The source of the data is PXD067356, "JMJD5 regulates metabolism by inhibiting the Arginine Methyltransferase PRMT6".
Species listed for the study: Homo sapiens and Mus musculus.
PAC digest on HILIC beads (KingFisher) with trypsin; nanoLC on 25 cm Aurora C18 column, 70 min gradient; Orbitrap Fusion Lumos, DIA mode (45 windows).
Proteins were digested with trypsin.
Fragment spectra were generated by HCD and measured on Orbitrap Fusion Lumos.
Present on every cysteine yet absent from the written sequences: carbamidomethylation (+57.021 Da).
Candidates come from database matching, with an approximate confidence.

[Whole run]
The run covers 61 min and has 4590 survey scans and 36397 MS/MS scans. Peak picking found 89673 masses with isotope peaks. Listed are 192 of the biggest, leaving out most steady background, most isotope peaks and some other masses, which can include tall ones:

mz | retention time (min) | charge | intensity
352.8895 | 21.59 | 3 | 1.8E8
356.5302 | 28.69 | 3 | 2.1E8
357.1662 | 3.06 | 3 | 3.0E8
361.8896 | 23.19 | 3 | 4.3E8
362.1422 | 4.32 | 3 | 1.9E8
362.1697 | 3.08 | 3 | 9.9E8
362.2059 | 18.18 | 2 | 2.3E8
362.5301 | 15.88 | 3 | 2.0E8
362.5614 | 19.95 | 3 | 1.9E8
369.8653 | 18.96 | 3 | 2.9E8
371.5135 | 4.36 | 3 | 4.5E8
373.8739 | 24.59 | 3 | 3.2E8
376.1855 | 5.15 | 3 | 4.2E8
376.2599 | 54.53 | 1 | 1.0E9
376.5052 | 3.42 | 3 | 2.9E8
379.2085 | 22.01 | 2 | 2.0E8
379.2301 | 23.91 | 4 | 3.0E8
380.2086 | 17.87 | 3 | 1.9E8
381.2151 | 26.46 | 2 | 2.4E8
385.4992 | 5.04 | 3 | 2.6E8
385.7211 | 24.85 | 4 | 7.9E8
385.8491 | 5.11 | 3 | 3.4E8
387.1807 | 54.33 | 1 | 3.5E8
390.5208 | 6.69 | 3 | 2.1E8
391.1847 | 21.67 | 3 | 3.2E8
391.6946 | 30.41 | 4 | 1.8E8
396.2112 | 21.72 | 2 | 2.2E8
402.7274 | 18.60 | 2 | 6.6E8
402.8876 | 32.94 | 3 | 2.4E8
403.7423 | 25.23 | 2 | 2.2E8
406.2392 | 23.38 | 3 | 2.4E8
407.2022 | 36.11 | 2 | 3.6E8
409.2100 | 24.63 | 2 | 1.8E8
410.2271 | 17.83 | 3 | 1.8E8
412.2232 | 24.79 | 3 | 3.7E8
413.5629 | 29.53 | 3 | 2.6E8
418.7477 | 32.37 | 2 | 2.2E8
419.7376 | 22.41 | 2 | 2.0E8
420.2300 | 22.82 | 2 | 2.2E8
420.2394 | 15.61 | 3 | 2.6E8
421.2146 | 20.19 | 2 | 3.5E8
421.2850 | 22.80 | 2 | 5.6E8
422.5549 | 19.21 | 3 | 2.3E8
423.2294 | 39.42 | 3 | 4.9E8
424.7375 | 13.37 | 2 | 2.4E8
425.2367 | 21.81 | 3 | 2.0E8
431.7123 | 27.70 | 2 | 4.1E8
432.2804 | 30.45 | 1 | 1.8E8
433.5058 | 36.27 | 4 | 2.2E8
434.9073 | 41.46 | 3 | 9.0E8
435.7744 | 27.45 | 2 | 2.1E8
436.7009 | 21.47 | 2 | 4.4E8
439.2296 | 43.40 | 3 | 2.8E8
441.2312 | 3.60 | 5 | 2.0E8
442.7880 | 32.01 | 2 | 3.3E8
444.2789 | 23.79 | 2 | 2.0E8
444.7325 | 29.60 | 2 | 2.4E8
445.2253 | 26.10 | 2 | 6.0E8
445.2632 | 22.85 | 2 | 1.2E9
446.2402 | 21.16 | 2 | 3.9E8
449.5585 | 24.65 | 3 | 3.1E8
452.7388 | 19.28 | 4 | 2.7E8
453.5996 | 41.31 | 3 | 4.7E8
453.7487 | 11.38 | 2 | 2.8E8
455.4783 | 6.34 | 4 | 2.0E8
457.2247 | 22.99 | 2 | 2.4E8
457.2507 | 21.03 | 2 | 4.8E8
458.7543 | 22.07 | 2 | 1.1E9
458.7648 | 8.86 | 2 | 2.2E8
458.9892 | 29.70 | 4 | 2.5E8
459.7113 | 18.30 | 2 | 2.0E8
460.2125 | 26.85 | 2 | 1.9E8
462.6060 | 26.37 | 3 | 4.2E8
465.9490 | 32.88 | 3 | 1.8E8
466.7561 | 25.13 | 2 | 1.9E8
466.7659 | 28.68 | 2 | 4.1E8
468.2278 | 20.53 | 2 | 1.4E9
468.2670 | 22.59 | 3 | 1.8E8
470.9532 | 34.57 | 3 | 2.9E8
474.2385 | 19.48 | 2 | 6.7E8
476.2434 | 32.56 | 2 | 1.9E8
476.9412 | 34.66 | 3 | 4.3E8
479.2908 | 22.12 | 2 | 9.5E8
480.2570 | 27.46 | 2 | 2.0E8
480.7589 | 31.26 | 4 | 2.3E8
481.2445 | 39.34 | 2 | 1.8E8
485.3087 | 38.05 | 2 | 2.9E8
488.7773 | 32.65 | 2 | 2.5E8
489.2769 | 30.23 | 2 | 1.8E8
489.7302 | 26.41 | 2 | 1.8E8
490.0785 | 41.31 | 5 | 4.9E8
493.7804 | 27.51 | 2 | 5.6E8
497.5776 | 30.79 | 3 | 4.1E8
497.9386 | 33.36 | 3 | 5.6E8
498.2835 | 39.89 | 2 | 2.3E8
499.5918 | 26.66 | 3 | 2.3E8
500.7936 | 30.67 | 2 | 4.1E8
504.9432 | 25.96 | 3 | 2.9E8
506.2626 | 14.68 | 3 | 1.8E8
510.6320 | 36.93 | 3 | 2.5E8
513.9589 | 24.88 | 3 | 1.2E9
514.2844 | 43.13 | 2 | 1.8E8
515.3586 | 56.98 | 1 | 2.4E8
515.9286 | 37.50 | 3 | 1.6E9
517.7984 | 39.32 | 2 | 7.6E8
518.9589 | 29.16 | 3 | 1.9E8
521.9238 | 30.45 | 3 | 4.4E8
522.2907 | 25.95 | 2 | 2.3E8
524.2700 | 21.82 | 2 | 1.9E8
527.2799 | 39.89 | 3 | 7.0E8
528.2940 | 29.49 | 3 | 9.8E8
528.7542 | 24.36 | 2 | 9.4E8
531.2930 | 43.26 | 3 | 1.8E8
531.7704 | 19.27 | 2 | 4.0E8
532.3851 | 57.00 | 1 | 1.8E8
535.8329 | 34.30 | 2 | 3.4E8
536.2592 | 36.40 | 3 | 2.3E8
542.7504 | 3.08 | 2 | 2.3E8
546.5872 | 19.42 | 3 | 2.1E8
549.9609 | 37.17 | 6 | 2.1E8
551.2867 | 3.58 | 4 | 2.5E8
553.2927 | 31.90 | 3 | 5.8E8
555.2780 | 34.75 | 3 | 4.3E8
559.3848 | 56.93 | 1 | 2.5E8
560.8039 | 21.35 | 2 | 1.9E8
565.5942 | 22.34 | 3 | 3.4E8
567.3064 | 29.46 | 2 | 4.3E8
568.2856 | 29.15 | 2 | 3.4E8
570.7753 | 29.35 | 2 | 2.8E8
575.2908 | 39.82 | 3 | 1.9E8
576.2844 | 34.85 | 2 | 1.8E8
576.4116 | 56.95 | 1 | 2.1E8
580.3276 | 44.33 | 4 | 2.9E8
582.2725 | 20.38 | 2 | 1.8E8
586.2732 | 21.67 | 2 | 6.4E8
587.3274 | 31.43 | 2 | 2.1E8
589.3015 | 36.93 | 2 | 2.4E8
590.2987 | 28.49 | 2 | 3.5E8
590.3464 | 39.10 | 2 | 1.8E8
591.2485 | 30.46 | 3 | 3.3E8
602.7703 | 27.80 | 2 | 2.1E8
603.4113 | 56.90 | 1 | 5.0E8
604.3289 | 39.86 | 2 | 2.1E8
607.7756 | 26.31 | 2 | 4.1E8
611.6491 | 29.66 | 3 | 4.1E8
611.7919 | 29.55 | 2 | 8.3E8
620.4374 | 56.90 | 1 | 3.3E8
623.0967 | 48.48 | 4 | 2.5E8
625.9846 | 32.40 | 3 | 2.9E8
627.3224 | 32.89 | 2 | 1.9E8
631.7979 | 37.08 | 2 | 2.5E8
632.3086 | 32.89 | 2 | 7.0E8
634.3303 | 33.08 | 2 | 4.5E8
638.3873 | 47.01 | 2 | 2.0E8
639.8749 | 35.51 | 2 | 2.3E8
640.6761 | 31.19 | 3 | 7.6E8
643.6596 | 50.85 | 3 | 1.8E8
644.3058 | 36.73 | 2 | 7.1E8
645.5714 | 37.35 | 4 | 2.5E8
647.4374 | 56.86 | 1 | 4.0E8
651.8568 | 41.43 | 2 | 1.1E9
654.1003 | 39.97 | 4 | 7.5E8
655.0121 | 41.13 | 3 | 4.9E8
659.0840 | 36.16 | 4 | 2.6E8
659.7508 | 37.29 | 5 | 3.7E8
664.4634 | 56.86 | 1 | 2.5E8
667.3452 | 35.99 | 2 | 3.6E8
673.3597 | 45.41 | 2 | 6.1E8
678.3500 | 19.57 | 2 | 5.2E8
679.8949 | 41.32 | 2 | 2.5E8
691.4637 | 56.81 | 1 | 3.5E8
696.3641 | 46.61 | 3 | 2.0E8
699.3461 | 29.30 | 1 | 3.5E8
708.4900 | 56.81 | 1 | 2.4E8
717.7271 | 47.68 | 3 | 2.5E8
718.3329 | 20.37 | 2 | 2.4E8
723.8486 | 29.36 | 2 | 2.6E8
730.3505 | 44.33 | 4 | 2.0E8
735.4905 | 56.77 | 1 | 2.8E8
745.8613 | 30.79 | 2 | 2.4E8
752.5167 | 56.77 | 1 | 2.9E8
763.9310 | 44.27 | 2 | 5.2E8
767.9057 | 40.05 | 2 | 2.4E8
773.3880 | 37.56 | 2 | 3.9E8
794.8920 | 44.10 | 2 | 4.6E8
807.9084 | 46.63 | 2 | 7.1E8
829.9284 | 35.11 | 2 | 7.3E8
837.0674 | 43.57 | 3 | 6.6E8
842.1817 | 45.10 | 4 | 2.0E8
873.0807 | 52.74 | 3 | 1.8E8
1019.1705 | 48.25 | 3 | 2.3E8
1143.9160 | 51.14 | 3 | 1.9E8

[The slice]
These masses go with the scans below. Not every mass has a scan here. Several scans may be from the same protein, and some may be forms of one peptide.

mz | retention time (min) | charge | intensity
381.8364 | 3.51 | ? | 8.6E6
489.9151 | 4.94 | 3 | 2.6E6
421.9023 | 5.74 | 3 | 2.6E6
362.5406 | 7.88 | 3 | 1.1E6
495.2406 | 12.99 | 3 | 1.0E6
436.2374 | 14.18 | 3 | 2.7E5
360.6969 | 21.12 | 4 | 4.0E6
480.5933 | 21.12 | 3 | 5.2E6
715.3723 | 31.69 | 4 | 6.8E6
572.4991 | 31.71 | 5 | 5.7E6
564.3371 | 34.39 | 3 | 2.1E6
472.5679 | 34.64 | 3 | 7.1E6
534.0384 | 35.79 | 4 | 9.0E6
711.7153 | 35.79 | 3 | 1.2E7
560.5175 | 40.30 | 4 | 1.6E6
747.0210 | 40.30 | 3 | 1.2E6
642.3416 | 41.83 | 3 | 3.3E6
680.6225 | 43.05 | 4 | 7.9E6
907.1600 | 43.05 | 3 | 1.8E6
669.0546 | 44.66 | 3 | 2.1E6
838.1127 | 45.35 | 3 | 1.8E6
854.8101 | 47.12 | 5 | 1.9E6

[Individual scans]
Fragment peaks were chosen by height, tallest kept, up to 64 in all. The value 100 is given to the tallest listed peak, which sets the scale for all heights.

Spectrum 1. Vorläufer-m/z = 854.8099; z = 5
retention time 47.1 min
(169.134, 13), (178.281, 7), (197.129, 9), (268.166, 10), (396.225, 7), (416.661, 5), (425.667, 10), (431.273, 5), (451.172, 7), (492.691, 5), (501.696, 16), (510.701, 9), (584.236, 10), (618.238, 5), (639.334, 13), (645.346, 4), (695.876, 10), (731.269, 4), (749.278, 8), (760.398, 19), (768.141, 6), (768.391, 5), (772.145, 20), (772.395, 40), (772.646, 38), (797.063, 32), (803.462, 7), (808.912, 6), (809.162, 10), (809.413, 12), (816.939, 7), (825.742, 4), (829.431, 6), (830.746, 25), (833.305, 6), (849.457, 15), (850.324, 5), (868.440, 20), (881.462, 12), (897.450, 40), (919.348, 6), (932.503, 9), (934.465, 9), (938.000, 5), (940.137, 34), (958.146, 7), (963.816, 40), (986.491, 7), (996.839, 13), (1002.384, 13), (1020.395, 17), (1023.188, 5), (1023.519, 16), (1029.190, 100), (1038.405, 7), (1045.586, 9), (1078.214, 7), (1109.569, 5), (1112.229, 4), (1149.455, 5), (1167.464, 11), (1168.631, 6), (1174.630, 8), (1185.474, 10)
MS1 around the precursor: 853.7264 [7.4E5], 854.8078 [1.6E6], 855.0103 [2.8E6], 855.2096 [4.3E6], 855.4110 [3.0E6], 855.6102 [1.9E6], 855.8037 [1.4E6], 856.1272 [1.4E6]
Candidate peptides:
- QESASDMTSTFPVAQSLTPGSMEERIAELNRQSMEARGK | probable, 90%
Protein: Spindle and centriole-associated protein 1 (SPICE1, Q8N0Z3)
Fragment matches: [(169.134, "int(PV-CO)"), (197.129, "int(PV)"), (268.166, "int(PVA)"), (396.225, "int(PVAQ)"), (431.273, "y4"), (618.238, "b6"), (645.346, "y11(2+)"), (731.269, "b7-H2O"), (749.278, "b7"), (797.063, "y21(3+)"), (830.746, "y22(3+)"), (833.305, "b8-NH3"), (850.324, "b8"), (868.440, "y23(3+)"), (897.450, "y24(3+)"), (919.348, "b9-H2O"), (940.137, "y25(3+)"), (963.816, "y26(3+)"), (996.839, "y27(3+)"), (1020.395, "b10-H2O"), (1029.190, "y28(3+)"), (1038.405, "b10"), (1078.214, "y29(3+)"), (1167.464, "b11-H2O"), (1185.474, "b11")]

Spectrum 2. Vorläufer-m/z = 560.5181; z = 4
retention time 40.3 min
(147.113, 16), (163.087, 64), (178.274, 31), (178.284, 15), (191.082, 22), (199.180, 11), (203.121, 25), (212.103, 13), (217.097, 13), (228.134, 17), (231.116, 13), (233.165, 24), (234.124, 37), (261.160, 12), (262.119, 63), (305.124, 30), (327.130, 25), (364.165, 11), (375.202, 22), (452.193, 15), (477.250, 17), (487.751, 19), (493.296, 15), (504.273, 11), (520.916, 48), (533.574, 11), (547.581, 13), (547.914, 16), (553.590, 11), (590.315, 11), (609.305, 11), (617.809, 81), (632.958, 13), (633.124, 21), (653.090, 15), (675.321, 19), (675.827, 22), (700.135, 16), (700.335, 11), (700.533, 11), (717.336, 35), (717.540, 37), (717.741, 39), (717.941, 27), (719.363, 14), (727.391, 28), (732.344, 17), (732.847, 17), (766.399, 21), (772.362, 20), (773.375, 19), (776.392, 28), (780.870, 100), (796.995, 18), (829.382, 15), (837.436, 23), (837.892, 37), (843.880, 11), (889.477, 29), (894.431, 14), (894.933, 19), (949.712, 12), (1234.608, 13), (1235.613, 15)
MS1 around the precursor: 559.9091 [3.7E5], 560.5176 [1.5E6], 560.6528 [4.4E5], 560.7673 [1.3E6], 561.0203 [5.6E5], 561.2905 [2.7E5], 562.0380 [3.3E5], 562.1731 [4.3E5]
Candidate peptides:
- [+43.0058]-FNFLNPNDPYHAYYRHK | probable, 85%
Protein: Splicing factor 3A subunit 1 (SF3A1, Q15459)
Fragment matches: [(147.113, "y1"), (163.087, "a1"), (191.082, "b1"), (305.124, "b2"), (327.130, "int(PND)"), (375.202, "int(NFL)"), (452.193, "b3"), (487.751, "y7(2+)"), (520.916, "y12(3+)"), (617.809, "y9(2+)"), (675.321, "y10(2+)"), (675.827, "y10(2+) 13C"), (732.344, "y11(2+)"), (732.847, "y11(2+) 13C"), (766.399, "y5"), (772.362, "y12-NH3(2+)"), (780.870, "y12(2+)"), (829.382, "y13-NH3(2+)"), (837.436, "y6"), (837.892, "y13(2+)"), (894.431, "y14(2+)"), (894.933, "y14(2+) 13C"), (1234.608, "y9"), (1235.613, "y9 13C")]

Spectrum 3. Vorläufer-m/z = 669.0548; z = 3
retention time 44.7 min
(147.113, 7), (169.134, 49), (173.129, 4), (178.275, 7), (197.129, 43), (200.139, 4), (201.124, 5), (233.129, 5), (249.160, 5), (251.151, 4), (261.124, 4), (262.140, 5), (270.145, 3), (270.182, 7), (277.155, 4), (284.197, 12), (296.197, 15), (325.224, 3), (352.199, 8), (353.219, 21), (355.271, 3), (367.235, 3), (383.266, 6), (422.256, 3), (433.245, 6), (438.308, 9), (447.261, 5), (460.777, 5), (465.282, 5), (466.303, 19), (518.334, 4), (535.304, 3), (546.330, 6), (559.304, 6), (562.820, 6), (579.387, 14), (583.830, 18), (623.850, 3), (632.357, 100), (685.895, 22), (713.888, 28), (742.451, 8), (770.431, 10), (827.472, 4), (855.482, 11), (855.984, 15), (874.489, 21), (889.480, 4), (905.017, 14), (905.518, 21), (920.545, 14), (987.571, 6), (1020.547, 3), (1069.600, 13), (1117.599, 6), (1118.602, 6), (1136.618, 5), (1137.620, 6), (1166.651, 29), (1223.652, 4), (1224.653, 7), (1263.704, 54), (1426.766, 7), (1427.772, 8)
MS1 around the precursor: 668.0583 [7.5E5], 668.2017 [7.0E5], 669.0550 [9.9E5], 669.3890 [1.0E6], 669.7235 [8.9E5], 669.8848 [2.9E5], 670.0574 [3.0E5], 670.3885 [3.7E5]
Candidate peptides:
- PVVGIIYPPPEVRNIVDK | secure, 99%
Protein: Splicing factor 3A subunit 1 (SF3A1, Q15459)
Fragment matches: [(147.113, "y1"), (169.134, "a2"), (197.129, "b2"), (233.129, "int(YP-CO)"), (249.160, "int(IY-CO)"), (261.124, "int(YP)"), (262.140, "y2"), (270.182, "int(VGI)"), (277.155, "int(IY)"), (284.197, "int(GII)"), (296.197, "b3"), (325.224, "a4"), (353.219, "b4"), (383.266, "int(VGII)"), (422.256, "y7(2+)"), (438.308, "a5"), (447.261, "int(GIIY)"), (466.303, "b5"), (535.304, "y9(2+)"), (579.387, "b6"), (583.830, "y10(2+)"), (632.357, "y11(2+)"), (713.888, "y12(2+)"), (742.451, "b7"), (770.431, "y13(2+)"), (855.482, "y15(2+)"), (855.984, "y15(2+) 13C"), (905.017, "y16(2+)"), (905.518, "y16(2+) 13C"), (1069.600, "y9"), (1166.651, "y10"), (1263.704, "y11"), (1426.766, "y12"), (1427.772, "y12 13C")]

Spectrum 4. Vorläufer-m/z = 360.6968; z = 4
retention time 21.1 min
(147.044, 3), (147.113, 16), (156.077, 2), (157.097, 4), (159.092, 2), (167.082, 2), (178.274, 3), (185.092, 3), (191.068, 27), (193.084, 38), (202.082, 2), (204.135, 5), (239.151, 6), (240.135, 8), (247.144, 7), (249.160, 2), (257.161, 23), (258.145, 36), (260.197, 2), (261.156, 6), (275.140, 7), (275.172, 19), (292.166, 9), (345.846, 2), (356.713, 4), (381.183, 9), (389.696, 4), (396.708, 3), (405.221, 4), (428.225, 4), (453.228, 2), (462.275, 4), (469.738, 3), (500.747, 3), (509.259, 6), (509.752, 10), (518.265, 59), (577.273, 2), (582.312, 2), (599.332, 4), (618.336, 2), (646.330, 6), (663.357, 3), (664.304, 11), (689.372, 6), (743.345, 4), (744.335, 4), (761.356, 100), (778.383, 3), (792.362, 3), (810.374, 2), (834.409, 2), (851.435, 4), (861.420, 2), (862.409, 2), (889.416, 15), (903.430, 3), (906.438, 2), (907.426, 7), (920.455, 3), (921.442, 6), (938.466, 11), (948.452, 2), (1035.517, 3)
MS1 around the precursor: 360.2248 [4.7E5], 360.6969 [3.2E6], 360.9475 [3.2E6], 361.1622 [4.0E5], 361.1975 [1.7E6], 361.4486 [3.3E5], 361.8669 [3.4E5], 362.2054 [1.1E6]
Candidate peptides:
- IYKPSSRFADQK | secure, 99%
Protein: U2 snRNP-associated SURP motif-containing protein (U2SURP, O15042)
Fragment matches: [(147.113, "y1"), (249.160, "a2"), (257.161, "y2-H2O"), (258.145, "y2-NH3"), (275.172, "y2"), (345.846, "y9(3+)"), (428.225, "int(PSSR)"), (469.738, "y8(2+)"), (509.259, "y9-H2O(2+)"), (509.752, "y9-NH3(2+)"), (518.265, "y9(2+)"), (582.312, "y10(2+)"), (646.330, "int(PSSRFA)"), (834.409, "y7-NH3"), (851.435, "y7"), (920.455, "y8-H2O"), (921.442, "y8-NH3"), (938.466, "y8"), (1035.517, "y9")]

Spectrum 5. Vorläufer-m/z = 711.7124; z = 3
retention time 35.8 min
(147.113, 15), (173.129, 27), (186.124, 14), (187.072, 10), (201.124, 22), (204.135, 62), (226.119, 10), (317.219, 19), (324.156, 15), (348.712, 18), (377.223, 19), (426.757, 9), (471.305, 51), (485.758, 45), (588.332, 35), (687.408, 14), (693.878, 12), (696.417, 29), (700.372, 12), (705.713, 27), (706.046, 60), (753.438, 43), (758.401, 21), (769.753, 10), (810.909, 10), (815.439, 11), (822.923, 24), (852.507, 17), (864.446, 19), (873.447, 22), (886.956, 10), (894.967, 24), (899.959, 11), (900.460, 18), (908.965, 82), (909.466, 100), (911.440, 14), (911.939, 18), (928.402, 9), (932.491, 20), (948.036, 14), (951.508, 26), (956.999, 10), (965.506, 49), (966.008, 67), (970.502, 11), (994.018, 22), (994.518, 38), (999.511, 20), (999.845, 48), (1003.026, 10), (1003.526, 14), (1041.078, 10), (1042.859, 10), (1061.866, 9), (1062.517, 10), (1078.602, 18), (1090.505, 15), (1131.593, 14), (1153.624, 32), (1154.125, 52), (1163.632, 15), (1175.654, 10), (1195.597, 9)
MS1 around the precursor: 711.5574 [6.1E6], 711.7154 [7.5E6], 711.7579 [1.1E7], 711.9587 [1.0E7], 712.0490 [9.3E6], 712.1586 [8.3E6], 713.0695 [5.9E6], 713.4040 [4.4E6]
Candidate peptides:
- QLAERRTDIFGVEETAIGK | secure, 99%
Protein: Splicing factor 3A subunit 1 (SF3A1, Q15459)
Fragment matches: [(147.113, "y1"), (186.124, "y2-H2O"), (204.135, "y2"), (317.219, "y3"), (485.758, "b8(2+)"), (693.878, "b12(2+)"), (705.713, "p-H2O(3+)"), (706.046, "p-NH3(3+)"), (758.401, "b13(2+)"), (822.923, "b14(2+)"), (864.446, "b15-H2O(2+)"), (873.447, "b15(2+)"), (899.959, "b16-H2O(2+)"), (900.460, "b16-NH3(2+)"), (908.965, "b16(2+)"), (909.466, "b16(2+) 13C"), (956.999, "b17-NH3(2+)"), (965.506, "b17(2+)"), (966.008, "b17(2+) 13C"), (970.502, "b8"), (994.018, "b18(2+)"), (994.518, "b18(2+) 13C"), (1163.632, "y11")]
Likely interfering peptide: LSGGGGESDGFFHPEGQPQRLPQPPEVGPQPARK, 5+, precursor 711.56. Ions: b2 201.124, y4 471.305, y6 696.417, y7 753.438, y8 852.507, y10 1078.602, y11 1175.654

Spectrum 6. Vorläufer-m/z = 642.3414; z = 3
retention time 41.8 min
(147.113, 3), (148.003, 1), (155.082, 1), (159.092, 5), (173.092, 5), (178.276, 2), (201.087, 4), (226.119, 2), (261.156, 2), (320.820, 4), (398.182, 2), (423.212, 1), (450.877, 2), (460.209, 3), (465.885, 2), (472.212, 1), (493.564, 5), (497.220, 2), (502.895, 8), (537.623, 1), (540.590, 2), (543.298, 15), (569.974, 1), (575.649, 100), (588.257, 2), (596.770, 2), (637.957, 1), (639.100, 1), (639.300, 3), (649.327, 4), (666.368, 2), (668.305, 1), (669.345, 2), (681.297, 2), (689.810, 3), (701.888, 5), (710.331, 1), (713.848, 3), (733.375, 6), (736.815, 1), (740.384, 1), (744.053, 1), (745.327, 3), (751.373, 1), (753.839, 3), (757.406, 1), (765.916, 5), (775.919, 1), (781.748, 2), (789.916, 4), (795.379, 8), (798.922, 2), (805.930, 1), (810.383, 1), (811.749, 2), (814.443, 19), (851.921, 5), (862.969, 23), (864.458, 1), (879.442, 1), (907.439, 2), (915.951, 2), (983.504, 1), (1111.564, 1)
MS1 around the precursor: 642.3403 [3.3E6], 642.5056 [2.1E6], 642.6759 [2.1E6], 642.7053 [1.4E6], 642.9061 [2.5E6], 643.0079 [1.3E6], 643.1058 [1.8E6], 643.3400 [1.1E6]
Candidate peptides:
- AEPPQAMNALMRLNQLK | probable, 90%
Protein: Interleukin enhancer-binding factor 3 (ILF3, Q12906)
Fragment matches: [(147.113, "y1"), (173.092, "a2"), (201.087, "b2"), (543.298, "y14(3+)"), (575.649, "y15(3+)"), (666.368, "y11(2+)"), (701.888, "y12(2+)"), (757.406, "y13-NH3(2+)"), (765.916, "y13(2+)"), (805.930, "y14-NH3(2+)"), (814.443, "y14(2+)"), (862.969, "y15(2+)")]

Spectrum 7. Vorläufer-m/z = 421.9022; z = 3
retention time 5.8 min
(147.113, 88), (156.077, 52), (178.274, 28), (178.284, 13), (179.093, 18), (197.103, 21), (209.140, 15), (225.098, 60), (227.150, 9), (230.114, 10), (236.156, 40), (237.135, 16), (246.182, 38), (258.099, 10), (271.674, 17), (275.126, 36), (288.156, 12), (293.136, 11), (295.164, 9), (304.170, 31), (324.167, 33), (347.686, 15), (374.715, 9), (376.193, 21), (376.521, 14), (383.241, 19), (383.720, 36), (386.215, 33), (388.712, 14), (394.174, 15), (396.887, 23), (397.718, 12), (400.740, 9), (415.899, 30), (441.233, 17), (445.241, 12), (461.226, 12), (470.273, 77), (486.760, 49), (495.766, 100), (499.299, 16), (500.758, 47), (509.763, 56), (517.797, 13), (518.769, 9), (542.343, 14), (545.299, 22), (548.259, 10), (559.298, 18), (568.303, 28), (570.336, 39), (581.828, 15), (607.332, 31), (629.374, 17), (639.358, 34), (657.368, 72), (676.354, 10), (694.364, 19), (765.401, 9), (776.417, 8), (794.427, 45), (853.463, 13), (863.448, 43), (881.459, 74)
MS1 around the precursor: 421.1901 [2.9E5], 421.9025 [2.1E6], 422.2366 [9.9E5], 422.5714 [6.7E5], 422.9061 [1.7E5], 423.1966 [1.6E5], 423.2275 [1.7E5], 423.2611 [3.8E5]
Candidate peptides:
- TQRIASHSHVK | secure, 99%
Protein: RuvB-like 1 (RUVBL1, Q9Y265)
Fragment matches: [(147.113, "y1"), (197.103, "int(SH-CO)"), (209.140, "int(HV-CO)"), (225.098, "int(SH)"), (230.114, "b2"), (237.135, "int(HV)"), (246.182, "y2"), (295.164, "y5-H2O(2+)"), (304.170, "y5(2+)"), (324.167, "int(SHV)"), (347.686, "y6(2+)"), (383.241, "y3"), (386.215, "b3"), (388.712, "b7-H2O(2+)"), (397.718, "b7(2+)"), (415.899, "p-H2O(3+)"), (441.233, "b8(2+)"), (461.226, "int(HSHV)"), (470.273, "y4"), (499.299, "b4"), (500.758, "b9-H2O(2+)"), (509.763, "b9(2+)"), (517.797, "y9(2+)"), (542.343, "a5"), (559.298, "b10(2+)"), (570.336, "b5"), (581.828, "y10(2+)"), (607.332, "y5"), (629.374, "a6"), (639.358, "b6-H2O"), (657.368, "b6"), (676.354, "y6-H2O"), (694.364, "y6"), (765.401, "y7"), (776.417, "b7-H2O"), (794.427, "b7"), (853.463, "a8"), (863.448, "b8-H2O"), (881.459, "b8")]

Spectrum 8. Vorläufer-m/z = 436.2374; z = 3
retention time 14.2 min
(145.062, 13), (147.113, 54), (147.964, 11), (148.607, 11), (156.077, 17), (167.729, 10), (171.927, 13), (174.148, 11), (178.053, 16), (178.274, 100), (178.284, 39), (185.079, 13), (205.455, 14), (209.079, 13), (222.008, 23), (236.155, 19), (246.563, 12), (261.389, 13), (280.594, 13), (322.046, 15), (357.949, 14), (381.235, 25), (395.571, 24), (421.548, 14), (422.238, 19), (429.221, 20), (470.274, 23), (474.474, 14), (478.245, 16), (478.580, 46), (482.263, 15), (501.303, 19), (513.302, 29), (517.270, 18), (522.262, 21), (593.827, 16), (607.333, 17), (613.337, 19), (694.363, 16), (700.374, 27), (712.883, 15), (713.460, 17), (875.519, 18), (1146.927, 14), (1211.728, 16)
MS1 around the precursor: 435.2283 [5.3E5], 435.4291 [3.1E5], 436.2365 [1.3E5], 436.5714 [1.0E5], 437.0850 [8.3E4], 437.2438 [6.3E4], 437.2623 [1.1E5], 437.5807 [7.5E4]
Against scan 7, this peptide measures about 43.01 Da heavier. The peaks in common include scan 7's y1, y4, y5 and y6. Moved by the same mass: scan 7's b3 to 429.221, b5 to 613.337, b6 to 700.374.
Candidate peptides:
- [+43.0058]-TQRIASHSHVK | probable, 85%
Protein: RuvB-like 1 (RUVBL1, Q9Y265)
Fragment matches: [(145.062, "b1"), (147.113, "y1"), (429.221, "b3"), (470.274, "y4"), (522.262, "b9-H2O(2+)"), (607.333, "y5"), (613.337, "b5"), (694.363, "y6"), (700.374, "b6")]

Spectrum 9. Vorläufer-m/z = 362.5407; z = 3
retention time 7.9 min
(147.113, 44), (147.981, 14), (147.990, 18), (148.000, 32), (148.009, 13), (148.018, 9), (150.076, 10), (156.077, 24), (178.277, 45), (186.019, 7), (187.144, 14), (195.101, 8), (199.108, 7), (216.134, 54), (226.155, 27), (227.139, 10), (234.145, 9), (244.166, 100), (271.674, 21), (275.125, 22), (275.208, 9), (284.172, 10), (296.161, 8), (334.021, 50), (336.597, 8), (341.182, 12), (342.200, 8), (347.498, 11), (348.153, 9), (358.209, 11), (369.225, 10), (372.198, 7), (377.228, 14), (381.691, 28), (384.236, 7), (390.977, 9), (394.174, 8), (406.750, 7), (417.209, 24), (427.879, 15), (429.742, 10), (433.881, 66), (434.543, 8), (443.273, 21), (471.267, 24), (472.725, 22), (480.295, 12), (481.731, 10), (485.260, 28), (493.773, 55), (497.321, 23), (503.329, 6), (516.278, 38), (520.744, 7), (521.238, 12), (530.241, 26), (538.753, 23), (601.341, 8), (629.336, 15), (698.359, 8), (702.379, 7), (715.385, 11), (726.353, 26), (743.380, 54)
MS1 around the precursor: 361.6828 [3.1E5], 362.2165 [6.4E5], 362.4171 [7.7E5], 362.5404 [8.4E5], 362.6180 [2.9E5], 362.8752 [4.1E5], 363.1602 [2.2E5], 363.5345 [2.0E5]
Candidate peptides:
- VQRSVSANPK | secure, 99%
Protein: Serine/threonine-protein kinase MARK2 (MARK2, Q7KZI7)
Fragment matches: [(147.113, "y1"), (226.155, "y2-H2O"), (227.139, "y2-NH3"), (244.166, "y2"), (341.182, "y3-NH3"), (358.209, "y3"), (372.198, "int(QRS)"), (384.236, "b3"), (429.742, "y8(2+)"), (443.273, "a4"), (471.267, "b4"), (485.260, "y9-NH3(2+)"), (493.773, "y9(2+)"), (516.278, "y5"), (702.379, "y7")]

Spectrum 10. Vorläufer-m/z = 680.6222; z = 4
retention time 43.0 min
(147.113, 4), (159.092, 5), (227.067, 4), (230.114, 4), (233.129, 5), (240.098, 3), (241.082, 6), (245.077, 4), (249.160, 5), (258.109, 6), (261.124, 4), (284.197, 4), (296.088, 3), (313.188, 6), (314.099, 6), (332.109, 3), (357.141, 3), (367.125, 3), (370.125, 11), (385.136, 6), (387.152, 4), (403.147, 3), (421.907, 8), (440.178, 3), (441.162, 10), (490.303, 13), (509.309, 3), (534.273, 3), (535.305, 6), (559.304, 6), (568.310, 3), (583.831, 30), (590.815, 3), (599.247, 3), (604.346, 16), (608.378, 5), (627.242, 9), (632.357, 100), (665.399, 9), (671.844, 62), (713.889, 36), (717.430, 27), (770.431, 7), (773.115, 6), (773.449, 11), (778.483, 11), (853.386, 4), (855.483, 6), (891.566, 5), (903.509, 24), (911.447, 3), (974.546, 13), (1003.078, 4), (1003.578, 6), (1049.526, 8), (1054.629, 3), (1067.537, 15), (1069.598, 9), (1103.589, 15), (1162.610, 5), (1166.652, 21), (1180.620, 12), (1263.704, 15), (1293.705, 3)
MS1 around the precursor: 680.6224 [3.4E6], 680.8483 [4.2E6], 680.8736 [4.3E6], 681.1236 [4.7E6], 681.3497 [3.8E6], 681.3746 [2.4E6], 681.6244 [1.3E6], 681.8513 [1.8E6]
Relative to scan 3, the neutral mass is about 714.32 Da heavier. Shared peaks include scan 3's y9(2+), y10, y10(2+), y11, y11(2+), y12(2+), y13(2+) and y15(2+). Moved by the same mass: scan 3's b2 to 911.447 (b9 here), b4 to 1067.537 (b11 here), b5 to 1180.620 (b12 here), b6 to 1293.705 (b13 here).
Candidate peptides:
- EDSAPSKPVVGIIYPPPEVRNIVDK | secure, 99%
Protein: Splicing factor 3A subunit 1 (SF3A1, Q15459)
Fragment matches: [(147.113, "y1"), (227.067, "b2-H2O"), (233.129, "int(YP-CO)"), (245.077, "b2"), (261.124, "int(YP)"), (284.197, "int(GII)"), (313.188, "int(PSK)"), (314.099, "b3-H2O"), (332.109, "b3"), (385.136, "b4-H2O"), (403.147, "b4"), (421.907, "y11(3+)"), (509.309, "int(PSKPV)"), (534.273, "b11(2+)"), (535.305, "y9(2+)"), (583.831, "y10(2+)"), (590.815, "b12(2+)"), (608.378, "int(PSKPVV)"), (632.357, "y11(2+)"), (713.889, "y12(2+)"), (770.431, "y13(2+)"), (773.115, "y21(3+)"), (773.449, "y21(3+) 13C"), (855.483, "y15(2+)"), (911.447, "b9"), (1003.078, "y18(2+)"), (1003.578, "y18(2+) 13C"), (1049.526, "b11-H2O"), (1067.537, "b11"), (1069.598, "y9"), (1162.610, "b12-H2O"), (1166.652, "y10"), (1180.620, "b12"), (1263.704, "y11"), (1293.705, "b13")]
Likely interfering peptide: QEEAWINPFVK, 2+, precursor 680.85. Ions: b2 258.109, b3 387.152, y4 490.303, y5 604.346, y6 717.430, y7 903.509, y8 974.546, y9 1103.589

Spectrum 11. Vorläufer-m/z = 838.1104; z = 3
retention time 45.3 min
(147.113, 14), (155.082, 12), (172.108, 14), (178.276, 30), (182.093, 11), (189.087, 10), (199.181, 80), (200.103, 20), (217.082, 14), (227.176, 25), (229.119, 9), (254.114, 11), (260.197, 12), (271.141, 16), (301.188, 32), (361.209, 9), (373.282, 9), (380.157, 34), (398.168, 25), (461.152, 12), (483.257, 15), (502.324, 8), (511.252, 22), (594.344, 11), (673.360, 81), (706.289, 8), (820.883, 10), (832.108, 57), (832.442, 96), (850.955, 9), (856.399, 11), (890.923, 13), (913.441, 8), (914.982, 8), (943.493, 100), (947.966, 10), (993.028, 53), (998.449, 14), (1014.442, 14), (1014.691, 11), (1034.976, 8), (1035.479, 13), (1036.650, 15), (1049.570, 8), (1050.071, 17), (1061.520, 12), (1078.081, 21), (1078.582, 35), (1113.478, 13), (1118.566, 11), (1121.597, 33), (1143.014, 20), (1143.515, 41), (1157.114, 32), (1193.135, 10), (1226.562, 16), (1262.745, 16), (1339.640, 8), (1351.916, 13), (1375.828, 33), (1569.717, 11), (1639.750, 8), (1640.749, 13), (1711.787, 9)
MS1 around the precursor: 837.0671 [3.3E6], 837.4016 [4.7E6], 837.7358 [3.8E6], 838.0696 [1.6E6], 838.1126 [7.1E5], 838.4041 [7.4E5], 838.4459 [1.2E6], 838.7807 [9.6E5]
Candidate peptides:
- QAASGLVGQENAREACGVIVELIK | secure, 99%
Protein: RuvB-like 1 (RUVBL1, Q9Y265)
Fragment matches: [(147.113, "y1"), (172.108, "a2"), (182.093, "b2-H2O"), (199.181, "int(LI-CO)"), (200.103, "b2"), (227.176, "int(LI)"), (229.119, "int(VE)"), (254.114, "b3-NH3"), (260.197, "y2"), (271.141, "b3"), (373.282, "y3"), (398.168, "b5-NH3"), (502.324, "y4"), (511.252, "b6-NH3"), (832.108, "p-H2O(3+)"), (832.442, "p-NH3(3+)"), (850.955, "y15(2+)"), (890.923, "b18-H2O(2+)"), (914.982, "y16(2+)"), (943.493, "y17(2+)"), (947.966, "b19-NH3(2+)"), (993.028, "y18(2+)"), (1049.570, "y19(2+)"), (1050.071, "y19(2+) 13C"), (1061.520, "b21-H2O(2+)"), (1078.081, "y20(2+)"), (1078.582, "y20(2+) 13C"), (1118.566, "b22-NH3(2+)"), (1121.597, "y21(2+)"), (1157.114, "y22(2+)")]

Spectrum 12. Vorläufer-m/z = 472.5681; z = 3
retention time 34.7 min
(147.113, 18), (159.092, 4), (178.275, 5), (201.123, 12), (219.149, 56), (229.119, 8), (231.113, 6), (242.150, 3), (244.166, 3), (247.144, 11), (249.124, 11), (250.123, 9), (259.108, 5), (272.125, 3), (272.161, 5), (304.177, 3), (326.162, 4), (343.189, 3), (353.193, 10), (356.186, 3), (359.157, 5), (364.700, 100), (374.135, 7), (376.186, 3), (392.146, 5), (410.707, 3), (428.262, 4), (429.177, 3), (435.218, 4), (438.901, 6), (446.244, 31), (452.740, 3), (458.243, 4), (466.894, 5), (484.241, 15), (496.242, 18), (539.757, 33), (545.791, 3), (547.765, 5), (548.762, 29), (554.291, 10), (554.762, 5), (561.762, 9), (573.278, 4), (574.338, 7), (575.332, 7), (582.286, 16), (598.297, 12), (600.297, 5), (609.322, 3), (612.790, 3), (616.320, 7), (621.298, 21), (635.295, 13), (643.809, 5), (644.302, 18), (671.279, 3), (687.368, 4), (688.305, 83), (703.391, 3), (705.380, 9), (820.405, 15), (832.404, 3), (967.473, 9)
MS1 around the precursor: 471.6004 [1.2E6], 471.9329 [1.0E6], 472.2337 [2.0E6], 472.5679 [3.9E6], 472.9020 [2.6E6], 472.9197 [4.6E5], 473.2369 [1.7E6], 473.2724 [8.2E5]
Candidate peptides:
- WRTEDFRMFK | secure, 99%
Protein: U2 snRNP-associated SURP motif-containing protein (U2SURP, O15042)
Fragment matches: [(147.113, "y1"), (159.092, "Imm-W"), (326.162, "b2-NH3"), (343.189, "b2"), (356.186, "y5-NH3(2+)"), (364.700, "y5(2+)"), (374.135, "int(EDF-H2O)"), (392.146, "int(EDF)"), (435.218, "int(FRM)"), (466.894, "p-NH3(3+)"), (496.242, "b7(2+)"), (561.762, "b8(2+)"), (573.278, "b4"), (582.286, "int(FRMF)"), (635.295, "b9(2+)"), (671.279, "b5-NH3"), (688.305, "b5")]

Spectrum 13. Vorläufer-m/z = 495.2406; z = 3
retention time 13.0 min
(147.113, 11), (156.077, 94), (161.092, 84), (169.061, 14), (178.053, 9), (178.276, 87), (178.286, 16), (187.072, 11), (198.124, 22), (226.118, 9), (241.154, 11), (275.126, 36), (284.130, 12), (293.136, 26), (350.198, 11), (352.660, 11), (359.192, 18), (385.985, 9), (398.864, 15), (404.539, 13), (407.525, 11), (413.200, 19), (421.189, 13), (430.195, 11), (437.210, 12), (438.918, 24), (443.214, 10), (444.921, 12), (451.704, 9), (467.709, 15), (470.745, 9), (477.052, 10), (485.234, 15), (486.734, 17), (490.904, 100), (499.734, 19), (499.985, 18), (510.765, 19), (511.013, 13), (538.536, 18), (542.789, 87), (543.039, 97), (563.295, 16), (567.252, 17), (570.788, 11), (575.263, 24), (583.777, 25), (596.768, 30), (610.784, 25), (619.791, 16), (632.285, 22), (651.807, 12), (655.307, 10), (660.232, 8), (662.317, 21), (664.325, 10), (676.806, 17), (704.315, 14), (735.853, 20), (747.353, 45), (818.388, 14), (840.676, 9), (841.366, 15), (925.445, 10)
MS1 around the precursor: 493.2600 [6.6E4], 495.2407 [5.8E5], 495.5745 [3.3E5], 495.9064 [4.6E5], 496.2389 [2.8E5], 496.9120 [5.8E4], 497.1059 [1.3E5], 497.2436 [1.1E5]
Candidate peptides: no confident match

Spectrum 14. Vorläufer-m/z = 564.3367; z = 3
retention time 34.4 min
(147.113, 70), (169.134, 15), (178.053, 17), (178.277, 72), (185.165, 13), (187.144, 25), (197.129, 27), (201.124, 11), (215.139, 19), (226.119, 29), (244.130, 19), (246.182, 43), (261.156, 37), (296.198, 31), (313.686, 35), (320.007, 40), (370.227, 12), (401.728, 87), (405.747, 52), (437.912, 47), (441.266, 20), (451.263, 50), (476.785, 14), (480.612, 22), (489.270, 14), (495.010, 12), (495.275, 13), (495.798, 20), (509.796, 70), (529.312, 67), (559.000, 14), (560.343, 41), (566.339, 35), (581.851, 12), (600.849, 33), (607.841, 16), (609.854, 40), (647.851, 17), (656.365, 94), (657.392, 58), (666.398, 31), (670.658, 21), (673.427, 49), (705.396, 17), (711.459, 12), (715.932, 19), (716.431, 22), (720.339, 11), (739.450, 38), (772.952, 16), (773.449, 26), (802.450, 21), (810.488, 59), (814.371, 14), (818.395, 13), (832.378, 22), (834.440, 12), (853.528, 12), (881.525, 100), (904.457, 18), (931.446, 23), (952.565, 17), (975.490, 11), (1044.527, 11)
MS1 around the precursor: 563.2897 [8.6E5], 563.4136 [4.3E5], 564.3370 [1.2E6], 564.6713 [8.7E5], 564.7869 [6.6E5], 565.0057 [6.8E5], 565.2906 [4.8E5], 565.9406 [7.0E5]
Candidate peptides:
- RSITAPLAAHISLVNK | secure, 99%
Protein: Gamma-tubulin complex component 6 (TUBGCP6, Q96RT7)
Fragment matches: [(147.113, "y1"), (187.144, "int(IT-CO)"), (197.129, "int(IT-H2O)"), (201.124, "int(SI)"), (215.139, "int(IT)"), (244.130, "y2-NH3"), (261.156, "y2"), (313.686, "b6(2+)"), (370.227, "b7(2+)"), (405.747, "b8(2+)"), (441.266, "b9(2+)"), (476.785, "y9(2+)"), (509.796, "b10(2+)"), (529.312, "b5"), (560.343, "y5"), (566.339, "b11(2+)"), (581.851, "y11(2+)"), (600.849, "b12-H2O(2+)"), (609.854, "b12(2+)"), (657.392, "b13-H2O(2+)"), (666.398, "b13(2+)"), (673.427, "y6"), (711.459, "a7"), (715.932, "b14(2+)"), (716.431, "b14(2+) 13C"), (739.450, "b7"), (772.952, "b15(2+)"), (773.449, "b15(2+) 13C"), (810.488, "b8"), (853.528, "a9"), (881.525, "b9"), (952.565, "y9")]

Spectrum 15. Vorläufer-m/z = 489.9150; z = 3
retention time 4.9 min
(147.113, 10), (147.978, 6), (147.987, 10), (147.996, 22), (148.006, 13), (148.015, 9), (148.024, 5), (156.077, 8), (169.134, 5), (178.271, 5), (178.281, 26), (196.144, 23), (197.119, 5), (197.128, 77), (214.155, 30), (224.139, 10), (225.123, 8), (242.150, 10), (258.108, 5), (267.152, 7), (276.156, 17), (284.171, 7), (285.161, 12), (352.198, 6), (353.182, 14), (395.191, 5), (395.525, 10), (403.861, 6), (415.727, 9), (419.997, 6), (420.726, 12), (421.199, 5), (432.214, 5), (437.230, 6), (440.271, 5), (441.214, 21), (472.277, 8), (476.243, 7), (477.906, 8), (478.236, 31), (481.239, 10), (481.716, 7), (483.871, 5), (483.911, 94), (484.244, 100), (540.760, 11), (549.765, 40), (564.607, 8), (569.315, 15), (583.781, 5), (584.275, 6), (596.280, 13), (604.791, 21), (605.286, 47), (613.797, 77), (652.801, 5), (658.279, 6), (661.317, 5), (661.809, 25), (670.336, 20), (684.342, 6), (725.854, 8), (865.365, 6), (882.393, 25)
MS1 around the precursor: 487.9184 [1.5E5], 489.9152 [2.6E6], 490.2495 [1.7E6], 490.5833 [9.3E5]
Candidate peptides:
- QIQEERDERHK | secure, 99%
Protein: U2 snRNP-associated SURP motif-containing protein (U2SURP, O15042)
Fragment matches: [(147.113, "y1"), (214.155, "a2"), (224.139, "b2-H2O"), (225.123, "b2-NH3"), (242.150, "b2"), (258.108, "int(QE)"), (276.156, "y4-H2O(2+)"), (284.171, "y2"), (285.161, "y4(2+)"), (352.198, "b3-H2O"), (353.182, "b3-NH3"), (420.726, "y6(2+)"), (440.271, "y3"), (441.214, "b7-H2O(2+)"), (476.243, "y7-H2O(2+)"), (481.239, "b4-H2O"), (483.911, "p-H2O(3+)"), (484.244, "p-NH3(3+)"), (540.760, "y8-H2O(2+)"), (549.765, "y8(2+)"), (569.315, "y4"), (583.781, "b9-H2O(2+)"), (584.275, "b9-NH3(2+)"), (604.791, "y9-H2O(2+)"), (605.286, "y9-NH3(2+)"), (613.797, "y9(2+)"), (652.801, "b10-NH3(2+)"), (661.317, "b10(2+)"), (670.336, "y10(2+)"), (684.342, "y5"), (882.393, "b7-NH3")]

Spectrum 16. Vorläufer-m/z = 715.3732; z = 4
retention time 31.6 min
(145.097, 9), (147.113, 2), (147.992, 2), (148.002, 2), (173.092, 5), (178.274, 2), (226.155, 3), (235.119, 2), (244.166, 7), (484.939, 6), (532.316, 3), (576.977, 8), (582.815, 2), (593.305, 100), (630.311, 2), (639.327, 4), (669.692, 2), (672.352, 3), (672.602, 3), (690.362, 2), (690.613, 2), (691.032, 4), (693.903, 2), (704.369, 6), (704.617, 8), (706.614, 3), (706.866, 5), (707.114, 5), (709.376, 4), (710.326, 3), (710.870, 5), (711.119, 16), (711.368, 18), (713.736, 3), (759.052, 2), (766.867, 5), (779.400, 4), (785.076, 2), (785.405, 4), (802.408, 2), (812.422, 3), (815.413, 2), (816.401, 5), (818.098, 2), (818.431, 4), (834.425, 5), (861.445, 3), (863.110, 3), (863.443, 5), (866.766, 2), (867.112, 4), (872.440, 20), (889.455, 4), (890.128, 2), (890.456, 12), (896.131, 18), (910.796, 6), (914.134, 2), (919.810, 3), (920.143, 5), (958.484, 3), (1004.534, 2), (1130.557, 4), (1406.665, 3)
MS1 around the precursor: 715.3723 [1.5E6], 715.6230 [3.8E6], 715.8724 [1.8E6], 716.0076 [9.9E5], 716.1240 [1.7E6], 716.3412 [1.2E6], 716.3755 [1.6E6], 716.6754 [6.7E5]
Candidate peptides:
- TASFVARNGPEFEARIRQNEINNPK | secure, 99%
Protein: Splicing factor 3A subunit 1 (SF3A1, Q15459)
Fragment matches: [(145.097, "a2"), (147.113, "y1"), (173.092, "b2"), (226.155, "y2-H2O"), (244.166, "y2"), (484.939, "y12(3+)"), (576.977, "y14(3+)"), (630.311, "b12-H2O(2+)"), (672.352, "y23(4+)"), (672.602, "y23(4+) 13C"), (710.870, "p-H2O(4+)"), (711.119, "p-NH3(4+)"), (711.368, "p-NH3(4+) 13C"), (785.076, "y20(3+)"), (785.405, "y20(3+) 13C"), (818.098, "y21(3+)"), (818.431, "y21(3+) 13C"), (834.425, "b22(3+)"), (872.440, "b23(3+)"), (896.131, "y23(3+)"), (919.810, "y24(3+)"), (920.143, "y24(3+) 13C"), (1130.557, "b11"), (1406.665, "b13")]

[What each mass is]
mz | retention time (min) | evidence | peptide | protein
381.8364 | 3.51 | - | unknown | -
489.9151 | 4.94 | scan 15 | QIQEERDERHK | U2SURP
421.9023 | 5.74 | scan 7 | TQRIASHSHVK | RUVBL1
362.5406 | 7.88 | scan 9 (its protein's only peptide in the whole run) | VQRSVSANPK | MARK2 (rests on one peptide)
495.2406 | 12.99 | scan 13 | unknown | -
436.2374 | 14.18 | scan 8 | [+43.0058]-TQRIASHSHVK | RUVBL1
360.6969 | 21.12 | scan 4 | IYKPSSRFADQK | U2SURP
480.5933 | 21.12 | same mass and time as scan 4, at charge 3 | IYKPSSRFADQK | U2SURP
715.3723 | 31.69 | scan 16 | TASFVARNGPEFEARIRQNEINNPK | SF3A1
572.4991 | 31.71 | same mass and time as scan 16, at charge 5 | TASFVARNGPEFEARIRQNEINNPK | SF3A1
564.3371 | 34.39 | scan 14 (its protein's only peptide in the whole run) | RSITAPLAAHISLVNK | TUBGCP6 (rests on one peptide)
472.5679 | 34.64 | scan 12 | WRTEDFRMFK | U2SURP
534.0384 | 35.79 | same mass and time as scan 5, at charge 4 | QLAERRTDIFGVEETAIGK | SF3A1
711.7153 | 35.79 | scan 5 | QLAERRTDIFGVEETAIGK | SF3A1
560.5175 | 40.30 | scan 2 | [+43.0058]-FNFLNPNDPYHAYYRHK | SF3A1
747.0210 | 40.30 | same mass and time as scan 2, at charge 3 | [+43.0058]-FNFLNPNDPYHAYYRHK | SF3A1
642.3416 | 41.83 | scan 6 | AEPPQAMNALMRLNQLK | ILF3
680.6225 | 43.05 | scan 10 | EDSAPSKPVVGIIYPPPEVRNIVDK | SF3A1
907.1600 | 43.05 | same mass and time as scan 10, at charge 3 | EDSAPSKPVVGIIYPPPEVRNIVDK | SF3A1
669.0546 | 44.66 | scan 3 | PVVGIIYPPPEVRNIVDK | SF3A1
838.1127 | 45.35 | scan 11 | QAASGLVGQENAREACGVIVELIK | RUVBL1
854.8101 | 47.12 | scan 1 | QESASDMTSTFPVAQSLTPGSMEERIAELNRQSMEARGK | SPICE1

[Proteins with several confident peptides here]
- Scans 2, 3, 5, 10 and 16: 5 peptides of Splicing factor 3A subunit 1 (SF3A1, Q15459). These scans cover residues 31-97 and 468-486 of its 793 residues.
- Scans 4, 12 and 15: 3 peptides of U2 snRNP-associated SURP motif-containing protein (U2SURP, O15042). These scans cover residues 157-168, 213-223 and 489-498 of its 1029 residues.
- Scans 7, 8 and 11: 2 peptides of RuvB-like 1 (RUVBL1, Q9Y265). These scans cover residues 12-22 and 34-57 of its 456 residues.